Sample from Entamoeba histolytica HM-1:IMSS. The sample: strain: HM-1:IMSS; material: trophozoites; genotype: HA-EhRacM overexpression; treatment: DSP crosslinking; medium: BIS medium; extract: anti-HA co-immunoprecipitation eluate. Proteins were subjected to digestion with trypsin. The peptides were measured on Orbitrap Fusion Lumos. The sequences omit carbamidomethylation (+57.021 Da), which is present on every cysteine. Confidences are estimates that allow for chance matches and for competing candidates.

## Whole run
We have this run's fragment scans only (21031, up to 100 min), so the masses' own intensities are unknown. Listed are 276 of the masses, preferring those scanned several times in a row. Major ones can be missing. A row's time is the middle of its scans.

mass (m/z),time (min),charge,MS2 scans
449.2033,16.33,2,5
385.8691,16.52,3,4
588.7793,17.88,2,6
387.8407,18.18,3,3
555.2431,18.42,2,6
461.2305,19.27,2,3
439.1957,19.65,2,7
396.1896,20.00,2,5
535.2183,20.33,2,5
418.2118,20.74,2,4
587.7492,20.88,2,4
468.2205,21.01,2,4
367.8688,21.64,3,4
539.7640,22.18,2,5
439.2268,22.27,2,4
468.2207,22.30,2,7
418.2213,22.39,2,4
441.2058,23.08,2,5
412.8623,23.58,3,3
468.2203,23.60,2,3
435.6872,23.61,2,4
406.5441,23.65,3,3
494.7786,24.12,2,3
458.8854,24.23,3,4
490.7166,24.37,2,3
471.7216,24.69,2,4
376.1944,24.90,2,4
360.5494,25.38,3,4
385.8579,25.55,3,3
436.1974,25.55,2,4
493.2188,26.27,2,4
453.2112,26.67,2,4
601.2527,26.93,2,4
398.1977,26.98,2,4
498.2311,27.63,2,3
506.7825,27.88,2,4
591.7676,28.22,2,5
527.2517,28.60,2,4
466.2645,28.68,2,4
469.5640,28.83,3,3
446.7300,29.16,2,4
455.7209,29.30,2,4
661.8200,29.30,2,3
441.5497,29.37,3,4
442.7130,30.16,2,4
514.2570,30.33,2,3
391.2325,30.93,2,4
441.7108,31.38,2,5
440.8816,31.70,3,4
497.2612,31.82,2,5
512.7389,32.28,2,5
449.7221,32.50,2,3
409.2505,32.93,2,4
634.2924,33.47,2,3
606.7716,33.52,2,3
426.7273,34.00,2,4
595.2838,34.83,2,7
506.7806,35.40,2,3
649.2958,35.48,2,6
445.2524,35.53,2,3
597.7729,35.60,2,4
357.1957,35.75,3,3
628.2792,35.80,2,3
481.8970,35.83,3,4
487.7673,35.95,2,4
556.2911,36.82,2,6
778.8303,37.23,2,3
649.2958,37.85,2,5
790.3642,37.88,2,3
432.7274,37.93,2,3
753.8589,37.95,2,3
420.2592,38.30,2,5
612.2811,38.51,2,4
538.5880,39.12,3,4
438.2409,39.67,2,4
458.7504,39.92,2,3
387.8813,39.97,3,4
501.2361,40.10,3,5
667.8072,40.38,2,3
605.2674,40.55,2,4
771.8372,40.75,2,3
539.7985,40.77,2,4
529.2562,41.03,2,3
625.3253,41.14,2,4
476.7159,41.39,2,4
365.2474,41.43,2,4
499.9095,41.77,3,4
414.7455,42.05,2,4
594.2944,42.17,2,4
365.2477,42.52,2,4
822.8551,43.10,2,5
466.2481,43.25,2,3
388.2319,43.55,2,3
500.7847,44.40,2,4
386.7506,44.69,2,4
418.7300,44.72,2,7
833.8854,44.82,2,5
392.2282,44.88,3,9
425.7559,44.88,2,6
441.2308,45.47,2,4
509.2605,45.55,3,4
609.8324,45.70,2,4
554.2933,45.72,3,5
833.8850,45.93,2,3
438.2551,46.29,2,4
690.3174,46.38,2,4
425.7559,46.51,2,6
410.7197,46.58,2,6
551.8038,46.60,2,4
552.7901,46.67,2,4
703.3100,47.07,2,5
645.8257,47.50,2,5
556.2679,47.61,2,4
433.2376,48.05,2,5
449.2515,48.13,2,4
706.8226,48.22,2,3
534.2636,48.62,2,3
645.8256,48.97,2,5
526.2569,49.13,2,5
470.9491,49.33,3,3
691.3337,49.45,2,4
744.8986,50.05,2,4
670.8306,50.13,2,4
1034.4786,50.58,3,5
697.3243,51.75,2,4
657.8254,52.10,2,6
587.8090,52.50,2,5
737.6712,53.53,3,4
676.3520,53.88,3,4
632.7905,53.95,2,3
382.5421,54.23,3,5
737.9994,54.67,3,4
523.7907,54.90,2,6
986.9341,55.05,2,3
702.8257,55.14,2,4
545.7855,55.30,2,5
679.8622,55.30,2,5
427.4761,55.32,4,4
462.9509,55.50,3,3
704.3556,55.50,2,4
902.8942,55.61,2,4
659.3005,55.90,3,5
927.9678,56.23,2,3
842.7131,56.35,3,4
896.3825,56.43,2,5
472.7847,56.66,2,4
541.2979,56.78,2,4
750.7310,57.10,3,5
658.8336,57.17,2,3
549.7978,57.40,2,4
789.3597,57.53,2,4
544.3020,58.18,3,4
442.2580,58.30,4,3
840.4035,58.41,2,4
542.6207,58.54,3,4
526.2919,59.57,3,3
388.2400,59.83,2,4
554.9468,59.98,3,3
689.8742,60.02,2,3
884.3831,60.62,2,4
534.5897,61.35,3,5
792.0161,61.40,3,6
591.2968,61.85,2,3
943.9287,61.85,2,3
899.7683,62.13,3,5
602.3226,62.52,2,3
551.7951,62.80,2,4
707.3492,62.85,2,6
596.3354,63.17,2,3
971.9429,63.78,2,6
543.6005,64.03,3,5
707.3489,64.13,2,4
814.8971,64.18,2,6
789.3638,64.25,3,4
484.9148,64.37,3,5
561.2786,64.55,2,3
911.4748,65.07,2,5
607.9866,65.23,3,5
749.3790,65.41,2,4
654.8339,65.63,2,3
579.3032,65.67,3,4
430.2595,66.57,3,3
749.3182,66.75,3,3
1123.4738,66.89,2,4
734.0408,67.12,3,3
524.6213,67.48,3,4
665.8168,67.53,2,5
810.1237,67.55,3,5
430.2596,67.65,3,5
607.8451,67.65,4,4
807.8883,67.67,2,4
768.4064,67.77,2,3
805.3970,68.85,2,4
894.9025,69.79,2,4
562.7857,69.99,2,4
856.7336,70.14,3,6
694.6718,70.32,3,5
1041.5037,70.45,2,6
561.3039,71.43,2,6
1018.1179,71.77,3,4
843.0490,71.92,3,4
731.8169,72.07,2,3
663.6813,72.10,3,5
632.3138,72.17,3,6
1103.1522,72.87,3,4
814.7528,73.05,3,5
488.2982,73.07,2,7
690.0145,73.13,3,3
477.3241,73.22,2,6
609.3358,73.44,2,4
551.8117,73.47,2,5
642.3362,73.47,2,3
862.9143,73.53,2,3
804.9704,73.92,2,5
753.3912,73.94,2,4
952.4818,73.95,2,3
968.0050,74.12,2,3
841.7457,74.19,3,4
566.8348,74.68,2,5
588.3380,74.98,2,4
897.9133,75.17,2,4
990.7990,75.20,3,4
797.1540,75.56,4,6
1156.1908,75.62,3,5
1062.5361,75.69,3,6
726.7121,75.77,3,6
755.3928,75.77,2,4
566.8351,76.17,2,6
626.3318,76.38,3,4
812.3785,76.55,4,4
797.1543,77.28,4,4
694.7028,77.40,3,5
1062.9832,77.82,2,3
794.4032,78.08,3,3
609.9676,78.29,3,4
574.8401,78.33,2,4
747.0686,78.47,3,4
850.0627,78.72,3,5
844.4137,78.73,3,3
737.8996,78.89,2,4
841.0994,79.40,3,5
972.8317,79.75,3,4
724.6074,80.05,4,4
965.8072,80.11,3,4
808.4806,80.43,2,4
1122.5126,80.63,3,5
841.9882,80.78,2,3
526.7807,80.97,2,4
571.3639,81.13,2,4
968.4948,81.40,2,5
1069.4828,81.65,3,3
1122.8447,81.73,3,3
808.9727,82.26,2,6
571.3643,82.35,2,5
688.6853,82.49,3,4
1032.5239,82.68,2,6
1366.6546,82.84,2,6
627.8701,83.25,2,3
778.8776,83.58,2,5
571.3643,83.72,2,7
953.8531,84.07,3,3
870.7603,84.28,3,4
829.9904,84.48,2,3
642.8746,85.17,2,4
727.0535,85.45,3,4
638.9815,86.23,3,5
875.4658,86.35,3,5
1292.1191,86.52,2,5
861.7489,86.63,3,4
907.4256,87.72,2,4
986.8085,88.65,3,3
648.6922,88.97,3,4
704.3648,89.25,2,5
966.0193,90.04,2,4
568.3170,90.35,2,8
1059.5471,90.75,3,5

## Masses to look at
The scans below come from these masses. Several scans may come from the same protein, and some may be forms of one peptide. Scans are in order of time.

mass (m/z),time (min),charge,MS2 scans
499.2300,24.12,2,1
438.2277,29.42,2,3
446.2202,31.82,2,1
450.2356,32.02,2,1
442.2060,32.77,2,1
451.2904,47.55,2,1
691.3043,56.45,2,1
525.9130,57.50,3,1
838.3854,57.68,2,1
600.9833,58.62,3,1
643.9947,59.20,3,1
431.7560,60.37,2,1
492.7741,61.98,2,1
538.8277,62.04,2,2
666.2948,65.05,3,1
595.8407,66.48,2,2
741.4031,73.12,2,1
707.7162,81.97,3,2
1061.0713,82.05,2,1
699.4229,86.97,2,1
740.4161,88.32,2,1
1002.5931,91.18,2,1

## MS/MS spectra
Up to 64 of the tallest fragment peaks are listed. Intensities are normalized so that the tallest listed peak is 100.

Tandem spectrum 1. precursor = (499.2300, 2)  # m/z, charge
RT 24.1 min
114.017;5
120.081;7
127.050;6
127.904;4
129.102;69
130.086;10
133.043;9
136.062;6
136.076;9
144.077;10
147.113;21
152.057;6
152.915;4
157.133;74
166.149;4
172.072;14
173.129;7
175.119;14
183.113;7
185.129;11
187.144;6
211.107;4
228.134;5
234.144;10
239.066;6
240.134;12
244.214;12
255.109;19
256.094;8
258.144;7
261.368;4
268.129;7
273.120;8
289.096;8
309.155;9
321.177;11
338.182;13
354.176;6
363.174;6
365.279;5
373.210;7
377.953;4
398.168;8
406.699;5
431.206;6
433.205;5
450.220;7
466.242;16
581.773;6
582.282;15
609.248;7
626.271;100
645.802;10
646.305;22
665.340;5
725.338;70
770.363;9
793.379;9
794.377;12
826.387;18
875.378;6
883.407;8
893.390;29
First choice: NGTVCQYR, 0.99
Annotation:
175.12	y1
338.18	y2
466.24	y3
626.27	y4
725.34	y5
363.17	y5++
826.39	y6
883.41	y7
172.07	b2
273.12	b3
609.25	y4-NH3
433.21	y7-H2O++
255.11	b3-H2O
256.09	b3-NH3
354.18	b4-H2O
144.08	a2
240.13	GTV-H2O internal
258.14	GTV internal
133.04	imm C(cam)
136.08	imm Y

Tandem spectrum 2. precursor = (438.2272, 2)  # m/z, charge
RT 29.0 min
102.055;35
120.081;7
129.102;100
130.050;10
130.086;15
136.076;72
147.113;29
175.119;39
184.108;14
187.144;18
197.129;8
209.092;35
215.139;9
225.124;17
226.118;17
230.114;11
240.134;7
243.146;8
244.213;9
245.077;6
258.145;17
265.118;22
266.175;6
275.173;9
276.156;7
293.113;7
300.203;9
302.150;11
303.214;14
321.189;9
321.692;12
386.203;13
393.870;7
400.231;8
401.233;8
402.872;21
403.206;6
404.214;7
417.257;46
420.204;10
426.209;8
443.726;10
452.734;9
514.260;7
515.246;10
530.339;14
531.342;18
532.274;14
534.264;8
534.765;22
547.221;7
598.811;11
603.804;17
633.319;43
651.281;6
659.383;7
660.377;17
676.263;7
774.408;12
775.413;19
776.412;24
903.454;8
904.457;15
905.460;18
First choice: (+42.01)-SLTQEQK, 0.98
Annotation:
147.11	y1
275.17	y2
404.21	y3
532.27	y4
633.32	y5
130.05	b1
129.10	y1-H2O
130.09	y1-NH3
258.15	y2-NH3
386.20	y3-H2O
514.26	y4-H2O
515.25	y4-NH3
225.12	b2-H2O
102.06	a1
215.14	a2

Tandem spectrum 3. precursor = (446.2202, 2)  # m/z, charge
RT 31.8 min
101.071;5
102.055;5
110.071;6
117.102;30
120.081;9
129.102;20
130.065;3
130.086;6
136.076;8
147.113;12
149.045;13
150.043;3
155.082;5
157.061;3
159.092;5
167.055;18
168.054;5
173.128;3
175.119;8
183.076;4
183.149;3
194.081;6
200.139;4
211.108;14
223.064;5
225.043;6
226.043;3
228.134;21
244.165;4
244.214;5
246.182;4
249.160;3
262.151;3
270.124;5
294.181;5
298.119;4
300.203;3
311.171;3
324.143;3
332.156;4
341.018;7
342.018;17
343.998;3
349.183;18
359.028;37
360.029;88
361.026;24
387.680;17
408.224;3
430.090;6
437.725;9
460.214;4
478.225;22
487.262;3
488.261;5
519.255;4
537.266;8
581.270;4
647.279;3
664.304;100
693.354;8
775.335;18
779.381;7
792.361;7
First choice: VQWESSR, 0.99
Annotation:
175.12	y1
262.15	y2
349.18	y3
478.23	y4
664.30	y5
792.36	y6
228.13	b2
332.16	y3-NH3
460.21	y4-H2O
647.28	y5-NH3
324.14	y5-NH3++
775.34	y6-NH3
387.68	y6-H2O++
211.11	b2-NH3
200.14	a2
101.07	imm Q
102.06	imm E
159.09	imm W

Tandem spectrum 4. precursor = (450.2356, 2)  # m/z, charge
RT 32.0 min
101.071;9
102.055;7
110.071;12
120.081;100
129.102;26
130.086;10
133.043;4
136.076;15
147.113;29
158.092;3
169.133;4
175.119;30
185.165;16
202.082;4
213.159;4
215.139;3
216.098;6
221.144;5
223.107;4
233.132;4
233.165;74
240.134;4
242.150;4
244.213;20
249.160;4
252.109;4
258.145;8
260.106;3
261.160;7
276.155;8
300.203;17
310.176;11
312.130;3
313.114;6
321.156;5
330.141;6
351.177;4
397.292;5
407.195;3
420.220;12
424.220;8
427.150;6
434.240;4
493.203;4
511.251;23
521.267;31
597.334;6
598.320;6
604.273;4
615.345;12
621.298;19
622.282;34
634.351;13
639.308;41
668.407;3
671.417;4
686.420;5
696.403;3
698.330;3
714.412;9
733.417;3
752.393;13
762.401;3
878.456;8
First choice: FIQSNYK, 0.99
Annotation:
147.11	y1
310.18	y2
424.22	y3
511.25	y4
639.31	y5
752.39	y6
261.16	b2
129.10	y1-H2O
130.09	y1-NH3
407.20	y3-NH3
621.30	y5-H2O
622.28	y5-NH3
233.17	a2
202.08	SN internal
216.10	QS internal
242.15	IQ internal
312.13	QSN-H2O internal
330.14	QSN internal
493.20	QSNY internal
101.07	imm Q
120.08	imm F
136.08	imm Y

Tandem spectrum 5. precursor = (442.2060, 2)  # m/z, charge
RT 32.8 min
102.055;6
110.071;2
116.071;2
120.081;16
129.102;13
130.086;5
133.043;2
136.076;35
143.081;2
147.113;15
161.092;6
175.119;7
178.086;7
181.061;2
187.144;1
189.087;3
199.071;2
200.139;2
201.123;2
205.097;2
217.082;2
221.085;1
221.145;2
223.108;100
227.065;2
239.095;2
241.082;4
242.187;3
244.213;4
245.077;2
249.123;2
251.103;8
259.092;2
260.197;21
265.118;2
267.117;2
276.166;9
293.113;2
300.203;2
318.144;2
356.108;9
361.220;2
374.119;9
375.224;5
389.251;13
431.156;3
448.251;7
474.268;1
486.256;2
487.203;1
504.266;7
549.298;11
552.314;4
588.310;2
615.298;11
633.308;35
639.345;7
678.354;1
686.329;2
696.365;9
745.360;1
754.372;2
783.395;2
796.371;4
First choice: SYEEDLK, 0.99
Annotation:
147.11	y1
260.20	y2
375.22	y3
504.27	y4
633.31	y5
796.37	y6
251.10	b2
129.10	y1-H2O
130.09	y1-NH3
242.19	y2-H2O
486.26	y4-H2O
615.30	y5-H2O
223.11	a2
217.08	ED-CO internal
227.07	ED-H2O internal
241.08	EE-H2O internal
245.08	ED internal
259.09	EE internal
265.12	YE-CO internal
293.11	YE internal
356.11	EED-H2O internal
374.12	EED internal
487.20	EEDL internal
102.06	imm E
136.08	imm Y

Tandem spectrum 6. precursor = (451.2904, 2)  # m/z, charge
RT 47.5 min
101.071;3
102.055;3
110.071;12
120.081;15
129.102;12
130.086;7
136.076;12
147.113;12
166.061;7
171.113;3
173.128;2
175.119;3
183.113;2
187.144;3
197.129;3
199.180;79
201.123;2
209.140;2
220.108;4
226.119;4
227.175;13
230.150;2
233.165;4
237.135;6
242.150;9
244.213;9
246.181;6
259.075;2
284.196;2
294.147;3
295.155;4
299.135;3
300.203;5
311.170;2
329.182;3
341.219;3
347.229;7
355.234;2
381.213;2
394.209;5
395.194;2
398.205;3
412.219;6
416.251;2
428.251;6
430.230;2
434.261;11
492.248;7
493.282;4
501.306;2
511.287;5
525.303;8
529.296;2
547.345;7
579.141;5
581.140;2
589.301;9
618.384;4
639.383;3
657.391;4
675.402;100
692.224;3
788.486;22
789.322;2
First choice: IIGALSTVK, 0.99
Annotation:
147.11	y1
246.18	y2
347.23	y3
434.26	y4
547.35	y5
618.38	y6
675.40	y7
788.49	y8
227.18	b2
284.20	b3
355.23	b4
129.10	y1-H2O
130.09	y1-NH3
416.25	y4-H2O
657.39	y7-H2O
199.18	a2
171.11	IG internal
173.13	LS-CO internal
183.11	LS-H2O internal
201.12	LS internal
242.15	IGA internal
329.18	GALS internal

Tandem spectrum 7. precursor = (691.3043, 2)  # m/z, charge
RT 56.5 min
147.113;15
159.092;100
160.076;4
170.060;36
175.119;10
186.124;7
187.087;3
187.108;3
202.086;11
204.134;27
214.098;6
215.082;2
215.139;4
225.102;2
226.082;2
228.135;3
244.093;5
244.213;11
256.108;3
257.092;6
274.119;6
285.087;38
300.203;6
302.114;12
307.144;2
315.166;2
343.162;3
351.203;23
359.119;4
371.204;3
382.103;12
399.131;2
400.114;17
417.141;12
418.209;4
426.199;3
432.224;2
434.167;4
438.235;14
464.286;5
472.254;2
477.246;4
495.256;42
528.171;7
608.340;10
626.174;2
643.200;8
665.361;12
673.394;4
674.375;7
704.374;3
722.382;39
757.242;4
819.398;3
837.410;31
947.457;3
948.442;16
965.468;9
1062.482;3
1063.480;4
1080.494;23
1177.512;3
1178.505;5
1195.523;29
First choice: WDDQDGGIGSFGK, 0.99
Annotation:
147.11	y1
204.13	y2
351.20	y3
438.24	y4
495.26	y5
608.34	y6
665.36	y7
722.38	y8
837.41	y9
965.47	y10
1080.49	y11
1195.52	y12
302.11	b2
417.14	b3
186.12	y2-H2O
187.11	y2-NH3
477.25	y5-H2O
704.37	y8-H2O
819.40	y9-H2O
947.46	y10-H2O
948.44	y10-NH3
1062.48	y11-H2O
1177.51	y12-H2O
1178.51	y12-NH3
399.13	b3-H2O
528.17	b4-NH3
643.20	b5-NH3
757.24	b7-NH3
274.12	a2
228.14	GGI internal
244.09	DQ internal
315.17	GIGS internal
343.16	DGGI internal
359.12	DDQ internal
159.09	imm W

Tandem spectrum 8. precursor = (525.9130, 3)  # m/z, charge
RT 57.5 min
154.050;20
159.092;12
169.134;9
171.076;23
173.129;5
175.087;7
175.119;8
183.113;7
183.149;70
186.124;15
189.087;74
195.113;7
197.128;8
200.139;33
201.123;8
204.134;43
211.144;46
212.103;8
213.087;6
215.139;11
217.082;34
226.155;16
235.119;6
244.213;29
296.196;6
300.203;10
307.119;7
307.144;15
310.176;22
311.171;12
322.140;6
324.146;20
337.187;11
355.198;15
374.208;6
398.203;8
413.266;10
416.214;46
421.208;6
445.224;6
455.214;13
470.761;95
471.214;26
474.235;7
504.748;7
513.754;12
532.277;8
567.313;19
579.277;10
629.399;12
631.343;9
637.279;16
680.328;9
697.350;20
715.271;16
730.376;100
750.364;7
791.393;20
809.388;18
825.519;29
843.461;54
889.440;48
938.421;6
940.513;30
First choice: SEFWHPNVYPDGK, 0.99
Annotation:
204.13	y2
416.21	y4
579.28	y5
889.44	y8
445.22	y8++
513.75	y9++
680.33	y11++
217.08	b2
186.12	y2-H2O
398.20	y4-H2O
504.75	y9-H2O++
189.09	a2
311.17	PNV internal
471.21	FWH internal
474.24	PNVY internal
159.09	imm W

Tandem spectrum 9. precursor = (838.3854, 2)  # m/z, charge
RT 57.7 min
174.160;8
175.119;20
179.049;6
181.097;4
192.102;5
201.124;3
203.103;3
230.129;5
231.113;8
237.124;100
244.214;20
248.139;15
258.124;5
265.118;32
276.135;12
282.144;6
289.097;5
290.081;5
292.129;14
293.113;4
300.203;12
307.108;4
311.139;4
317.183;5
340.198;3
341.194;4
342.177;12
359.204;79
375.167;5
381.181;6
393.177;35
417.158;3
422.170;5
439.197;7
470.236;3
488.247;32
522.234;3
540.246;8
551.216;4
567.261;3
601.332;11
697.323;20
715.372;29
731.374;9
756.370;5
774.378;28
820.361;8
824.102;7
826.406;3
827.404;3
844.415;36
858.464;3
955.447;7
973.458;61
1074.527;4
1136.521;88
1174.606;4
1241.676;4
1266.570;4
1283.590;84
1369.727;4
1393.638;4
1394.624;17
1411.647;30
First choice: TYQFYEENIEPSR, 0.99
Annotation:
175.12	y1
359.20	y3
488.25	y4
601.33	y5
715.37	y6
844.42	y7
973.46	y8
1136.52	y9
1283.59	y10
1411.65	y11
265.12	b2
393.18	b3
540.25	b4
341.19	y3-H2O
342.18	y3-NH3
470.24	y4-H2O
826.41	y7-H2O
955.45	y8-H2O
1266.57	y10-NH3
1393.64	y11-H2O
1394.62	y11-NH3
697.32	y11-H2O++
375.17	b3-H2O
522.23	b4-H2O
237.12	a2
248.14	QF-CO internal
276.14	QF internal
292.13	YQ internal
293.11	YE internal
311.14	FY internal
439.20	YQF internal
827.40	y7-H2O isotope

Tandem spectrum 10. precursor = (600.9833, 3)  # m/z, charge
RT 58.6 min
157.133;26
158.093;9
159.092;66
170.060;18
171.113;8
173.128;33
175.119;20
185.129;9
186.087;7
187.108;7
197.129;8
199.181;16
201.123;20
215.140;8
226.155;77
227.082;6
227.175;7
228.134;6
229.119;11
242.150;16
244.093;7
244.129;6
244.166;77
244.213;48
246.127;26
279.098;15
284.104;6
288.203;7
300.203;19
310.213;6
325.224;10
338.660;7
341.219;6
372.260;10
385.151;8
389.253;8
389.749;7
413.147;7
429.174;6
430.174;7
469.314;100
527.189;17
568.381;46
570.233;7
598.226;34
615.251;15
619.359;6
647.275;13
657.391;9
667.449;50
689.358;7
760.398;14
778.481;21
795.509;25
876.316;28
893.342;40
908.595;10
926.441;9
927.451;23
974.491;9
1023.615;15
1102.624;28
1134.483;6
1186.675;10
First choice: WGGENAYDLQVVPKPK, 0.99
Annotation:
244.17	y2
372.26	y3
469.31	y4
568.38	y5
667.45	y6
795.51	y7
908.60	y8
1023.62	y9
1186.68	y10
430.17	b4
615.25	b6
893.34	b8
1134.48	b10
226.16	y2-H2O
778.48	y7-NH3
389.75	y7-NH3++
527.19	b5-NH3
598.23	b6-NH3
876.32	b8-NH3
158.09	NA-CO internal
186.09	NA internal
197.13	VP internal
201.12	DL-CO internal
228.13	QV internal
229.12	DL internal
242.15	LQ internal
244.09	EN internal
279.10	YD internal
325.22	VPK internal
341.22	LQV internal
159.09	imm W

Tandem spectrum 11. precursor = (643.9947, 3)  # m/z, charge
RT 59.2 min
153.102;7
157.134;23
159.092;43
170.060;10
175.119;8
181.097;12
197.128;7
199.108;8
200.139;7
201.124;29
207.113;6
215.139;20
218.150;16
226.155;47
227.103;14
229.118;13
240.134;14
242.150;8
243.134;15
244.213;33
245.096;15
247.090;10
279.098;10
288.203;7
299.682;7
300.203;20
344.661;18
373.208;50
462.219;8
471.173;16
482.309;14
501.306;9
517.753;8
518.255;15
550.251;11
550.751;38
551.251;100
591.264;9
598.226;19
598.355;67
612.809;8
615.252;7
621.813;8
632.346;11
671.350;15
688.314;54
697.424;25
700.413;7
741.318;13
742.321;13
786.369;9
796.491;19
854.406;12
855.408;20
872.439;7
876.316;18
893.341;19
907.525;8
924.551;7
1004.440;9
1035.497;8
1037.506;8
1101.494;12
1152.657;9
Against scan 10, this peptide measures about 129.03 Da heavier. Recurring here: that scan's b6 and b8. Shifted by that mass: that scan's y2 to 373.21 (y3 here), y3 to 501.31 (y4 here), y4 to 598.36 (y5 here), y5 to 697.42 (y6 here), y6 to 796.49 (y7 here).
First choice: WGGENAYDLQVVPKPKE, 0.99
Annotation:
373.21	y3
501.31	y4
598.36	y5
299.68	y5++
697.42	y6
796.49	y7
924.55	y8
1152.66	y10
615.25	b6
893.34	b8
242.15	y4-H2O++
907.53	y8-NH3
598.23	b6-NH3
876.32	b8-NH3
159.09	imm W

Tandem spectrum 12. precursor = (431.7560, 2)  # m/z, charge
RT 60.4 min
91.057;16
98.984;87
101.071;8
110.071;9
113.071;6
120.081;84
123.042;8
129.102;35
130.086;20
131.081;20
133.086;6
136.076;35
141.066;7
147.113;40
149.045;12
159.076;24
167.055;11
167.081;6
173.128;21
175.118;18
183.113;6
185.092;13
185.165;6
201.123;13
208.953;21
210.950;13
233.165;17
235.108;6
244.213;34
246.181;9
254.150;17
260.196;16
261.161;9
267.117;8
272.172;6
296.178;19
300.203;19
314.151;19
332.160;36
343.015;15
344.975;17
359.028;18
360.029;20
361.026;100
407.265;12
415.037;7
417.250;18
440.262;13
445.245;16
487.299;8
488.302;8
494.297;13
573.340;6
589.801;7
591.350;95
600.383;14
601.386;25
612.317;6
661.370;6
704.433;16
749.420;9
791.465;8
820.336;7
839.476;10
First choice: ASLPSFIK, 0.99
Annotation:
147.11	y1
260.20	y2
407.27	y3
494.30	y4
591.35	y5
296.18	y5++
704.43	y6
791.47	y7
159.08	b2
129.10	y1-H2O
130.09	y1-NH3
573.34	y5-H2O
141.07	b2-H2O
254.15	b3-H2O
131.08	a2
314.15	PSF-H2O internal
332.16	PSF internal
445.25	LPSF internal
120.08	imm F

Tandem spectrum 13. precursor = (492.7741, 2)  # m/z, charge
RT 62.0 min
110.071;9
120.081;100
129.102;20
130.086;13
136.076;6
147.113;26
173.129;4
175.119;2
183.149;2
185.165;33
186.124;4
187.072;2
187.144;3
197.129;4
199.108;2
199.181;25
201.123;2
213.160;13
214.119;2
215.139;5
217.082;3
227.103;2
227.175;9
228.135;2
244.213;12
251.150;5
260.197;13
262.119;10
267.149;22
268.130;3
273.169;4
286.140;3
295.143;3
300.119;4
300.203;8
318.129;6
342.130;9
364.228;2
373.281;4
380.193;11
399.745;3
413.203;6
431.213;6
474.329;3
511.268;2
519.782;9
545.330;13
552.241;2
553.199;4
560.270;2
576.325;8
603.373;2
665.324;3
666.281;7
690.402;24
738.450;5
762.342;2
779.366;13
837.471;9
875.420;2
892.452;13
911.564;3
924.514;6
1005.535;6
First choice: FFSETLIK, 0.99
Annotation:
147.11	y1
260.20	y2
373.28	y3
474.33	y4
603.37	y5
690.40	y6
837.47	y7
295.14	b2
129.10	y1-H2O
130.09	y1-NH3
267.15	a2
300.12	SET-H2O internal
318.13	SET internal
431.21	SETL internal
120.08	imm F

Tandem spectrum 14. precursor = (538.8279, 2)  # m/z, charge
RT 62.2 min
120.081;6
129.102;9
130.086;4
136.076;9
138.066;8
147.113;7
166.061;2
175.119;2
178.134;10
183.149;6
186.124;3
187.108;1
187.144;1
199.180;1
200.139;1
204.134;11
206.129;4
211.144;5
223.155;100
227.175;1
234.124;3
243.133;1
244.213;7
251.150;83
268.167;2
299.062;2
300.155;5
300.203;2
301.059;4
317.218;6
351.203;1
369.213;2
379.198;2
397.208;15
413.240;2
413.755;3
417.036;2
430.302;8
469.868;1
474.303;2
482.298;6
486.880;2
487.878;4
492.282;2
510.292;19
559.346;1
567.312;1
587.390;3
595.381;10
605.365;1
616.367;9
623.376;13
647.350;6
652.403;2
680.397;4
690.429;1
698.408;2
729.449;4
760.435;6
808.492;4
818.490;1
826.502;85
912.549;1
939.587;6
First choice: HLPLGELLGK, 0.99
Annotation:
147.11	y1
204.13	y2
317.22	y3
430.30	y4
559.35	y5
616.37	y6
729.45	y7
826.50	y8
413.76	y8++
939.59	y9
251.15	b2
647.35	b6
760.44	b7
129.10	y1-H2O
130.09	y1-NH3
186.12	y2-H2O
187.11	y2-NH3
808.49	y8-H2O
223.16	a2
183.15	LP-CO internal
199.18	LL-CO internal
211.14	LP internal
227.18	LL internal
243.13	EL internal
268.17	PLG internal
300.16	LGE internal
397.21	PLGE internal
413.24	LGEL internal
510.29	PLGEL internal
623.38	PLGELL internal

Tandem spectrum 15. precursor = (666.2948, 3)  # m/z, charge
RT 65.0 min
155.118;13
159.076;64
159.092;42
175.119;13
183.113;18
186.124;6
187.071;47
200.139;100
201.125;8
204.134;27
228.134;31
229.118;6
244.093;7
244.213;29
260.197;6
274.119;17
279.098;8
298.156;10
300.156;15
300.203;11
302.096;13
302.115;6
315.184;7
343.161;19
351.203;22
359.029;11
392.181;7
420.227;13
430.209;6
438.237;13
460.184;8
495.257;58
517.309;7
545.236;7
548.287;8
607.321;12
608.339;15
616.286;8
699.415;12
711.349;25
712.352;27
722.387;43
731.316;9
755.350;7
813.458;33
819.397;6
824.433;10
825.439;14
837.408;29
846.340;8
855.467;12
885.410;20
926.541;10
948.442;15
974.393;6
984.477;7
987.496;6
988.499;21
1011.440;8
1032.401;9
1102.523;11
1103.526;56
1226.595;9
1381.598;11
Compared with scan 7, this peptide measures about 615.27 Da heavier. The peaks in common include that scan's y2, y3, y4, y5, y6, y8 and y9. Moved by the same mass: scan 7's b3 to 1032.40 (b8 here).
First choice: GEDWKWDDQDGGIGSFGK, 0.99
Annotation:
204.13	y2
351.20	y3
438.24	y4
495.26	y5
608.34	y6
722.39	y8
837.41	y9
1381.60	y13
755.35	y14++
187.07	b2
302.10	b3
1032.40	b8
186.12	y2-H2O
420.23	y4-H2O
819.40	y9-H2O
948.44	y10-NH3
159.08	a2
430.21	DWK internal
545.24	KWDD internal
616.29	DWKW internal
159.09	imm W
Probably co-isolated: NIDYIYQCLK (2+), giving b2 228.13, y2 260.20, b3 343.16, y4 548.29, y5 711.35, y6 824.43, y7 987.50, y8 1102.52

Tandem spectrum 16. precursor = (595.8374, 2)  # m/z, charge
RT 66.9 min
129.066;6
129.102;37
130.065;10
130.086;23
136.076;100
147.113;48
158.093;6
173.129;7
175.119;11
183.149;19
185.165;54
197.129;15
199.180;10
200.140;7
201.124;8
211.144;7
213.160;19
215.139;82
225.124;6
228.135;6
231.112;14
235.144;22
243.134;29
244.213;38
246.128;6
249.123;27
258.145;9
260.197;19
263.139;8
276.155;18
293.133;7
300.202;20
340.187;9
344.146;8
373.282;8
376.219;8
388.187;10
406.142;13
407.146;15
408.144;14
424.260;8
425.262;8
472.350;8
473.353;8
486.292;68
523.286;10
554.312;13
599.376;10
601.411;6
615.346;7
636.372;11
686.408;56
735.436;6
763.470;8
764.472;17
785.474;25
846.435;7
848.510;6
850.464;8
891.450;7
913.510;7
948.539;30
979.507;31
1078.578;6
First choice: EIYVSLPIEK, 0.99
Annotation:
147.11	y1
276.16	y2
486.29	y4
599.38	y5
686.41	y6
785.47	y7
948.54	y8
243.13	b2
129.10	y1-H2O
130.09	y1-NH3
258.15	y2-H2O
225.12	b2-H2O
388.19	b3-H2O
215.14	a2
173.13	SL-CO internal
183.15	LP-CO internal
201.12	SL internal
211.14	LP internal
235.14	YV-CO internal
263.14	YV internal
340.19	PIE internal
136.08	imm Y

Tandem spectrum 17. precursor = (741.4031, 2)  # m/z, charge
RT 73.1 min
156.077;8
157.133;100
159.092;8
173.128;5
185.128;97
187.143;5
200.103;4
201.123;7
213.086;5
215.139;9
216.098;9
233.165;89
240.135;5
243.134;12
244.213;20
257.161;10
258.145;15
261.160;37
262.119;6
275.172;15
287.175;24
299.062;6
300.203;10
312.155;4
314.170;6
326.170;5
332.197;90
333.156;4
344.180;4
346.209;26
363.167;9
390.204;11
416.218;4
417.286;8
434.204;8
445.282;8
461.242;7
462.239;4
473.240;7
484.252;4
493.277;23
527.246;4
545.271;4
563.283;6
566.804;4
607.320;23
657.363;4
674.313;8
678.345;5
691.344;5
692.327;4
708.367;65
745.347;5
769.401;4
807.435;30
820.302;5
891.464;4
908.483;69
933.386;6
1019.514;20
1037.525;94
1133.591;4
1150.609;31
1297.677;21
First choice: AIFIETVTNFAQK, 0.99
Annotation:
275.17	y2
346.21	y3
493.28	y4
607.32	y5
708.37	y6
807.44	y7
908.48	y8
1037.53	y9
1150.61	y10
1297.68	y11
185.13	b2
332.20	b3
445.28	b4
257.16	y2-H2O
258.15	y2-NH3
691.34	y6-NH3
891.46	y8-NH3
1019.51	y9-H2O
1133.59	y10-NH3
566.80	y10-H2O++
657.36	b6-H2O
157.13	a2
417.29	a4
173.13	TV-CO internal
200.10	AQ internal
201.12	TV internal
215.14	IE-CO internal
216.10	TN internal
233.17	IF-CO internal
243.13	IE internal
261.16	IF internal
262.12	NF internal
326.17	IET-H2O internal
333.16	NFA internal
344.18	IET internal
363.17	TNF internal
390.20	FIE internal
434.20	TNFA internal

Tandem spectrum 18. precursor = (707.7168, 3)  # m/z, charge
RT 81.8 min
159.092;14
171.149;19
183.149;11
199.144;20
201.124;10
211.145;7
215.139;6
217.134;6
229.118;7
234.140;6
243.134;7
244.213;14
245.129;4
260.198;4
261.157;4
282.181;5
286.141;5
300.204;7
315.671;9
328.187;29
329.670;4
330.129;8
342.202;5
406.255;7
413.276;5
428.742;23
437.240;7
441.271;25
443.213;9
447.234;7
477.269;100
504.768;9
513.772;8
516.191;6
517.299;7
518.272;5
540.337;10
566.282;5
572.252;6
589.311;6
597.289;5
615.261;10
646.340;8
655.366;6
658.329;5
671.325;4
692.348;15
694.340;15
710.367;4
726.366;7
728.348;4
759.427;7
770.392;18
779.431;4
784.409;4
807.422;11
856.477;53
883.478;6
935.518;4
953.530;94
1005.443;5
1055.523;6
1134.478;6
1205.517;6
First choice: VVEIVDDLGDIPPLEEQIK, 0.99
Annotation:
260.20	y2
517.30	y4
646.34	y5
759.43	y6
856.48	y7
428.74	y7++
953.53	y8
477.27	y8++
199.14	b2
328.19	b3
441.27	b4
540.34	b5
655.37	b6
770.39	b7
883.48	b8
1055.52	b10
935.52	y8-H2O
171.15	a2
413.28	a4
183.15	IP-CO internal
201.12	VE-CO internal
211.15	IP internal
215.14	EI-CO internal
229.12	VE internal
243.13	EI internal
286.14	DLG internal
330.13	VDD internal
342.20	VEI internal
437.24	PPLE internal
443.21	IVDD internal
566.28	PPLEE internal
597.29	PLEEQ internal
694.34	PPLEEQ internal
710.37	PLEEQI internal

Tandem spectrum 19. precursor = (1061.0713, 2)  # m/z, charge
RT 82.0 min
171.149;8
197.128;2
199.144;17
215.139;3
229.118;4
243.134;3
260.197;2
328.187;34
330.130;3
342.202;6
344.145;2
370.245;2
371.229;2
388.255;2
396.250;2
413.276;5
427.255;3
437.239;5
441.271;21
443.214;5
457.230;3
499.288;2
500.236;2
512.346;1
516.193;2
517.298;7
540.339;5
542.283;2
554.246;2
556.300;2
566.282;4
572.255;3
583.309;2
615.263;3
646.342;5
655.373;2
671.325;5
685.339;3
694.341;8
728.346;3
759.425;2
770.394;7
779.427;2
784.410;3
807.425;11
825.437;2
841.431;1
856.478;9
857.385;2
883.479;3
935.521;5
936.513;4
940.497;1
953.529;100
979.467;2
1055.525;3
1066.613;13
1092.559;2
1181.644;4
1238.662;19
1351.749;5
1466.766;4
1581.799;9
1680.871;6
The same neutral mass as scan 18, at another charge and at about the same time. The peaks in common include scan 18's b8, b10, y2, y4, y5, y6, y7 and y8.
First choice: VVEIVDDLGDIPPLEEQIK, 0.99
Annotation:
260.20	y2
388.26	y3
517.30	y4
646.34	y5
759.43	y6
856.48	y7
953.53	y8
1066.61	y9
1181.64	y10
1238.66	y11
1351.75	y12
1466.77	y13
1581.80	y14
1680.87	y15
199.14	b2
328.19	b3
441.27	b4
540.34	b5
655.37	b6
770.39	b7
883.48	b8
940.50	b9
1055.53	b10
370.25	y3-H2O
371.23	y3-NH3
499.29	y4-H2O
935.52	y8-H2O
171.15	a2
413.28	a4
512.35	a5
215.14	EI-CO internal
229.12	VE internal
243.13	EI internal
330.13	VDD internal
342.20	VEI internal
344.15	DDL internal
437.24	PPLE internal
443.21	IVDD internal
457.23	EIVD internal
500.24	LEEQ internal
566.28	PPLEE internal
694.34	PPLEEQ internal

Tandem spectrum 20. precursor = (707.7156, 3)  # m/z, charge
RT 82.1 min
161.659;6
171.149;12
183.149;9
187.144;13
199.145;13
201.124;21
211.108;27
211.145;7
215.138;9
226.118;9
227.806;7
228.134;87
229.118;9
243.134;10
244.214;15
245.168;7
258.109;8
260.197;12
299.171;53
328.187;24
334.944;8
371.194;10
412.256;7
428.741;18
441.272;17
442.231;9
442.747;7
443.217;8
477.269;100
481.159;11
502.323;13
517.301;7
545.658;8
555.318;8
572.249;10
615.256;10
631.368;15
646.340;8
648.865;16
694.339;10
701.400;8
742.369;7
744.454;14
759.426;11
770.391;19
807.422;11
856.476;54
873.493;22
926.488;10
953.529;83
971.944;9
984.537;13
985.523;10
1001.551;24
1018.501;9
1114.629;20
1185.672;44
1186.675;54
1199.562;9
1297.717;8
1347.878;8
Same neutral mass as scan 19, at another charge and at about the same time. Shared peaks include that scan's b4, b7, y2, y4, y5, y6, y7 and y8.
First choice: VVEIVDDLGDIPPLEEQIK, 0.99
Annotation:
260.20	y2
517.30	y4
646.34	y5
759.43	y6
856.48	y7
428.74	y7++
953.53	y8
477.27	y8++
199.15	b2
328.19	b3
441.27	b4
770.39	b7
171.15	a2
371.19	EQI internal
443.22	IVDD internal
694.34	PPLEEQ internal
Probably co-isolated: VQALQEIEEIIK (2+), giving b2 228.13, b3 299.17, b4 412.26, y4 502.32, y5 631.37, y6 744.45, y7 873.49, y8 1001.55, y9 1114.63, y10 1185.67

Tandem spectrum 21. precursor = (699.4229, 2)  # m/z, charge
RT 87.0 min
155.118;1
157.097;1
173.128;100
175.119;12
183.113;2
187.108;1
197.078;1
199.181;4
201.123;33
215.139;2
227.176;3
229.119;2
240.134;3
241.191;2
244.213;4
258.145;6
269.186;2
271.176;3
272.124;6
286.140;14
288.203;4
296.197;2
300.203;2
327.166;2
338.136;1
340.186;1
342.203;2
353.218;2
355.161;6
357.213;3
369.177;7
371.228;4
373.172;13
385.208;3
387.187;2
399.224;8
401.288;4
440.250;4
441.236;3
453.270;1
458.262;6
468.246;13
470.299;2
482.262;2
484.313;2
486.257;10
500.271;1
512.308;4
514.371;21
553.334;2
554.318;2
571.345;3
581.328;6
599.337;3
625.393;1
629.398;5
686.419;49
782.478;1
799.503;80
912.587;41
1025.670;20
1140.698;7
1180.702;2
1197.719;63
First choice: TVGDLILGDIILR, 0.99
Annotation:
175.12	y1
288.20	y2
401.29	y3
514.37	y4
629.40	y5
686.42	y6
799.50	y7
912.59	y8
1025.67	y9
1140.70	y10
1197.72	y11
201.12	b2
258.15	b3
373.17	b4
486.26	b5
599.34	b6
271.18	y2-NH3
782.48	y7-NH3
1180.70	y11-NH3
183.11	b2-H2O
240.13	b3-H2O
355.16	b4-H2O
468.25	b5-H2O
581.33	b6-H2O
173.13	a2
458.26	a5
571.35	a6
157.10	VG internal
199.18	LI-CO internal
227.18	LI internal
229.12	DL internal
272.12	VGD internal
286.14	GDL internal
342.20	DLI internal
385.21	VGDL internal
399.22	GDLI internal

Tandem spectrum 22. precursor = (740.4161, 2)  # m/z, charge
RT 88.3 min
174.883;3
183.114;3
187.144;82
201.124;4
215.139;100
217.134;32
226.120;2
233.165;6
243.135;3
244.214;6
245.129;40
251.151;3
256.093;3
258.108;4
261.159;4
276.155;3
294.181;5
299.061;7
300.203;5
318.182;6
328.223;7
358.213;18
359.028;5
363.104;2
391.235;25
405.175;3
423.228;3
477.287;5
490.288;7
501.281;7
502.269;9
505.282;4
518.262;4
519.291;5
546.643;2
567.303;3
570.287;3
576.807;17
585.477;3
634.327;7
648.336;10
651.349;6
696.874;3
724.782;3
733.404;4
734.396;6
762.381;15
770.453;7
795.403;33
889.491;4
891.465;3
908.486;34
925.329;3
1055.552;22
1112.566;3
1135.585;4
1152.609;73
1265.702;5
First choice: TLIPFIFEQPFK, 0.99
Annotation:
294.18	y2
391.24	y3
519.29	y4
648.34	y5
795.40	y6
908.49	y7
1055.55	y8
1152.61	y9
576.81	y9++
1265.70	y10
215.14	b2
328.22	b3
501.28	y4-H2O
502.27	y4-NH3
891.47	y7-NH3
1135.59	y9-NH3
187.14	a2
217.13	PF-CO internal
226.12	QP internal
233.17	FI-CO internal
245.13	PF internal
258.11	EQ internal
261.16	FI internal
358.21	IPF internal
405.18	FEQ internal
505.28	PFIF internal
518.26	IFEQ internal
634.33	PFIFE internal
762.38	PFIFEQ internal

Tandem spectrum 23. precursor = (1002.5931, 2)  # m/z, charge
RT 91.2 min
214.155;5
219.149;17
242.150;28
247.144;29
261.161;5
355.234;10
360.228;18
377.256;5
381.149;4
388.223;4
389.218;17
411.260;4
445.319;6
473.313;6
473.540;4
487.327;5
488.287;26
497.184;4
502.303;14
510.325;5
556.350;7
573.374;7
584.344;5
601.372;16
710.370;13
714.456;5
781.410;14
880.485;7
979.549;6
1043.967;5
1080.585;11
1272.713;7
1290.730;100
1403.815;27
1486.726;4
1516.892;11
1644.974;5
First choice: VFLQILPLTVVAGTEYLK, 0.99
Annotation:
710.37	y6
781.41	y7
880.49	y8
979.55	y9
1080.59	y10
1290.73	y12
1403.82	y13
1516.89	y14
247.14	b2
360.23	b3
488.29	b4
601.37	b5
714.46	b6
1272.71	y12-H2O
584.34	b5-NH3
219.15	a2
573.37	a5
214.16	LQ-CO internal
242.15	LQ internal
261.16	FL internal
355.23	LQI internal
389.22	FLQ internal
411.26	PLTV internal
502.30	FLQI internal
510.33	PLTVV internal

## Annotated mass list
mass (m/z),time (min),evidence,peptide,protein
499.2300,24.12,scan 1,NGTVCQYR,MIB/HERC2 domain-containing protein (C4M2U3)
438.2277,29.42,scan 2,(+42.01)-SLTQEQK,MIB/HERC2 domain-containing protein (C4M2U3)
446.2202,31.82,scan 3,VQWESSR,MIB/HERC2 domain-containing protein (C4M2U3)
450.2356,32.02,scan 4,FIQSNYK,Ubiquitin-conjugating enzyme family protein (C4M0U2)
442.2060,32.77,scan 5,SYEEDLK,MIB/HERC2 domain-containing protein (C4M2U3)
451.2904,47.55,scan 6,IIGALSTVK,MIB/HERC2 domain-containing protein (C4M2U3)
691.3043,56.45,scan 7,WDDQDGGIGSFGK,MIB/HERC2 domain-containing protein (C4M2U3)
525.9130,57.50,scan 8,SEFWHPNVYPDGK,Ubiquitin-conjugating enzyme family protein (C4M0U2)
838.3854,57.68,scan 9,TYQFYEENIEPSR,"Vacuolar sorting protein 26, putative (C4LWZ1)"
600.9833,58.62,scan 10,WGGENAYDLQVVPKPK,MIB/HERC2 domain-containing protein (C4M2U3)
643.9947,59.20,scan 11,WGGENAYDLQVVPKPKE,MIB/HERC2 domain-containing protein (C4M2U3)
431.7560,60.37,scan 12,ASLPSFIK,Ubiquitin-conjugating enzyme family protein (C4M0U2)
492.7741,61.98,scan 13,FFSETLIK,"Vacuolar sorting protein 26, putative (C4LWZ1)"
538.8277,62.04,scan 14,HLPLGELLGK,MIB/HERC2 domain-containing protein (C4M2U3)
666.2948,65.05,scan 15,GEDWKWDDQDGGIGSFGK,MIB/HERC2 domain-containing protein (C4M2U3)
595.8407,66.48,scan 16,EIYVSLPIEK,"Vacuolar sorting protein 26, putative (C4LWZ1)"
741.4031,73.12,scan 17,AIFIETVTNFAQK,MIB/HERC2 domain-containing protein (C4M2U3)
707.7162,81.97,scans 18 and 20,VVEIVDDLGDIPPLEEQIK,MIB/HERC2 domain-containing protein (C4M2U3)
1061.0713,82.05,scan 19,VVEIVDDLGDIPPLEEQIK,MIB/HERC2 domain-containing protein (C4M2U3)
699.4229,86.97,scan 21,TVGDLILGDIILR,"Vacuolar sorting protein 26, putative (C4LWZ1)"
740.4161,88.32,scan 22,TLIPFIFEQPFK,"Vacuolar sorting protein 26, putative (C4LWZ1)"
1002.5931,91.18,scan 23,VFLQILPLTVVAGTEYLK,MIB/HERC2 domain-containing protein (C4M2U3)

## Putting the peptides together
- Scans 1, 2, 3, 5, 6, 7, 10, 11, 14, 15, 17, 18, 19, 20 and 23: 13 peptides of MIB/HERC2 domain-containing protein (EHI_188760, C4M2U3). These scans cover residues 2-8, 13-25, 33-57, 70-78, 90-99, 104-121, 133-139, 156-174 and 221-245 of its 245 residues.
- Scans 4, 8 and 12: 3 peptides of Ubiquitin-conjugating enzyme family protein (EHI_100110, C4M0U2). These scans cover residues 6-12, 73-85 and 162-169 of its 219 residues.
- Scans 9, 13, 16, 21 and 22: 5 peptides of Vacuolar sorting protein 26, putative (EHI_127180, C4LWZ1). These scans cover residues 54-66, 75-86, 119-128, 158-170 and 256-263 of its 310 residues.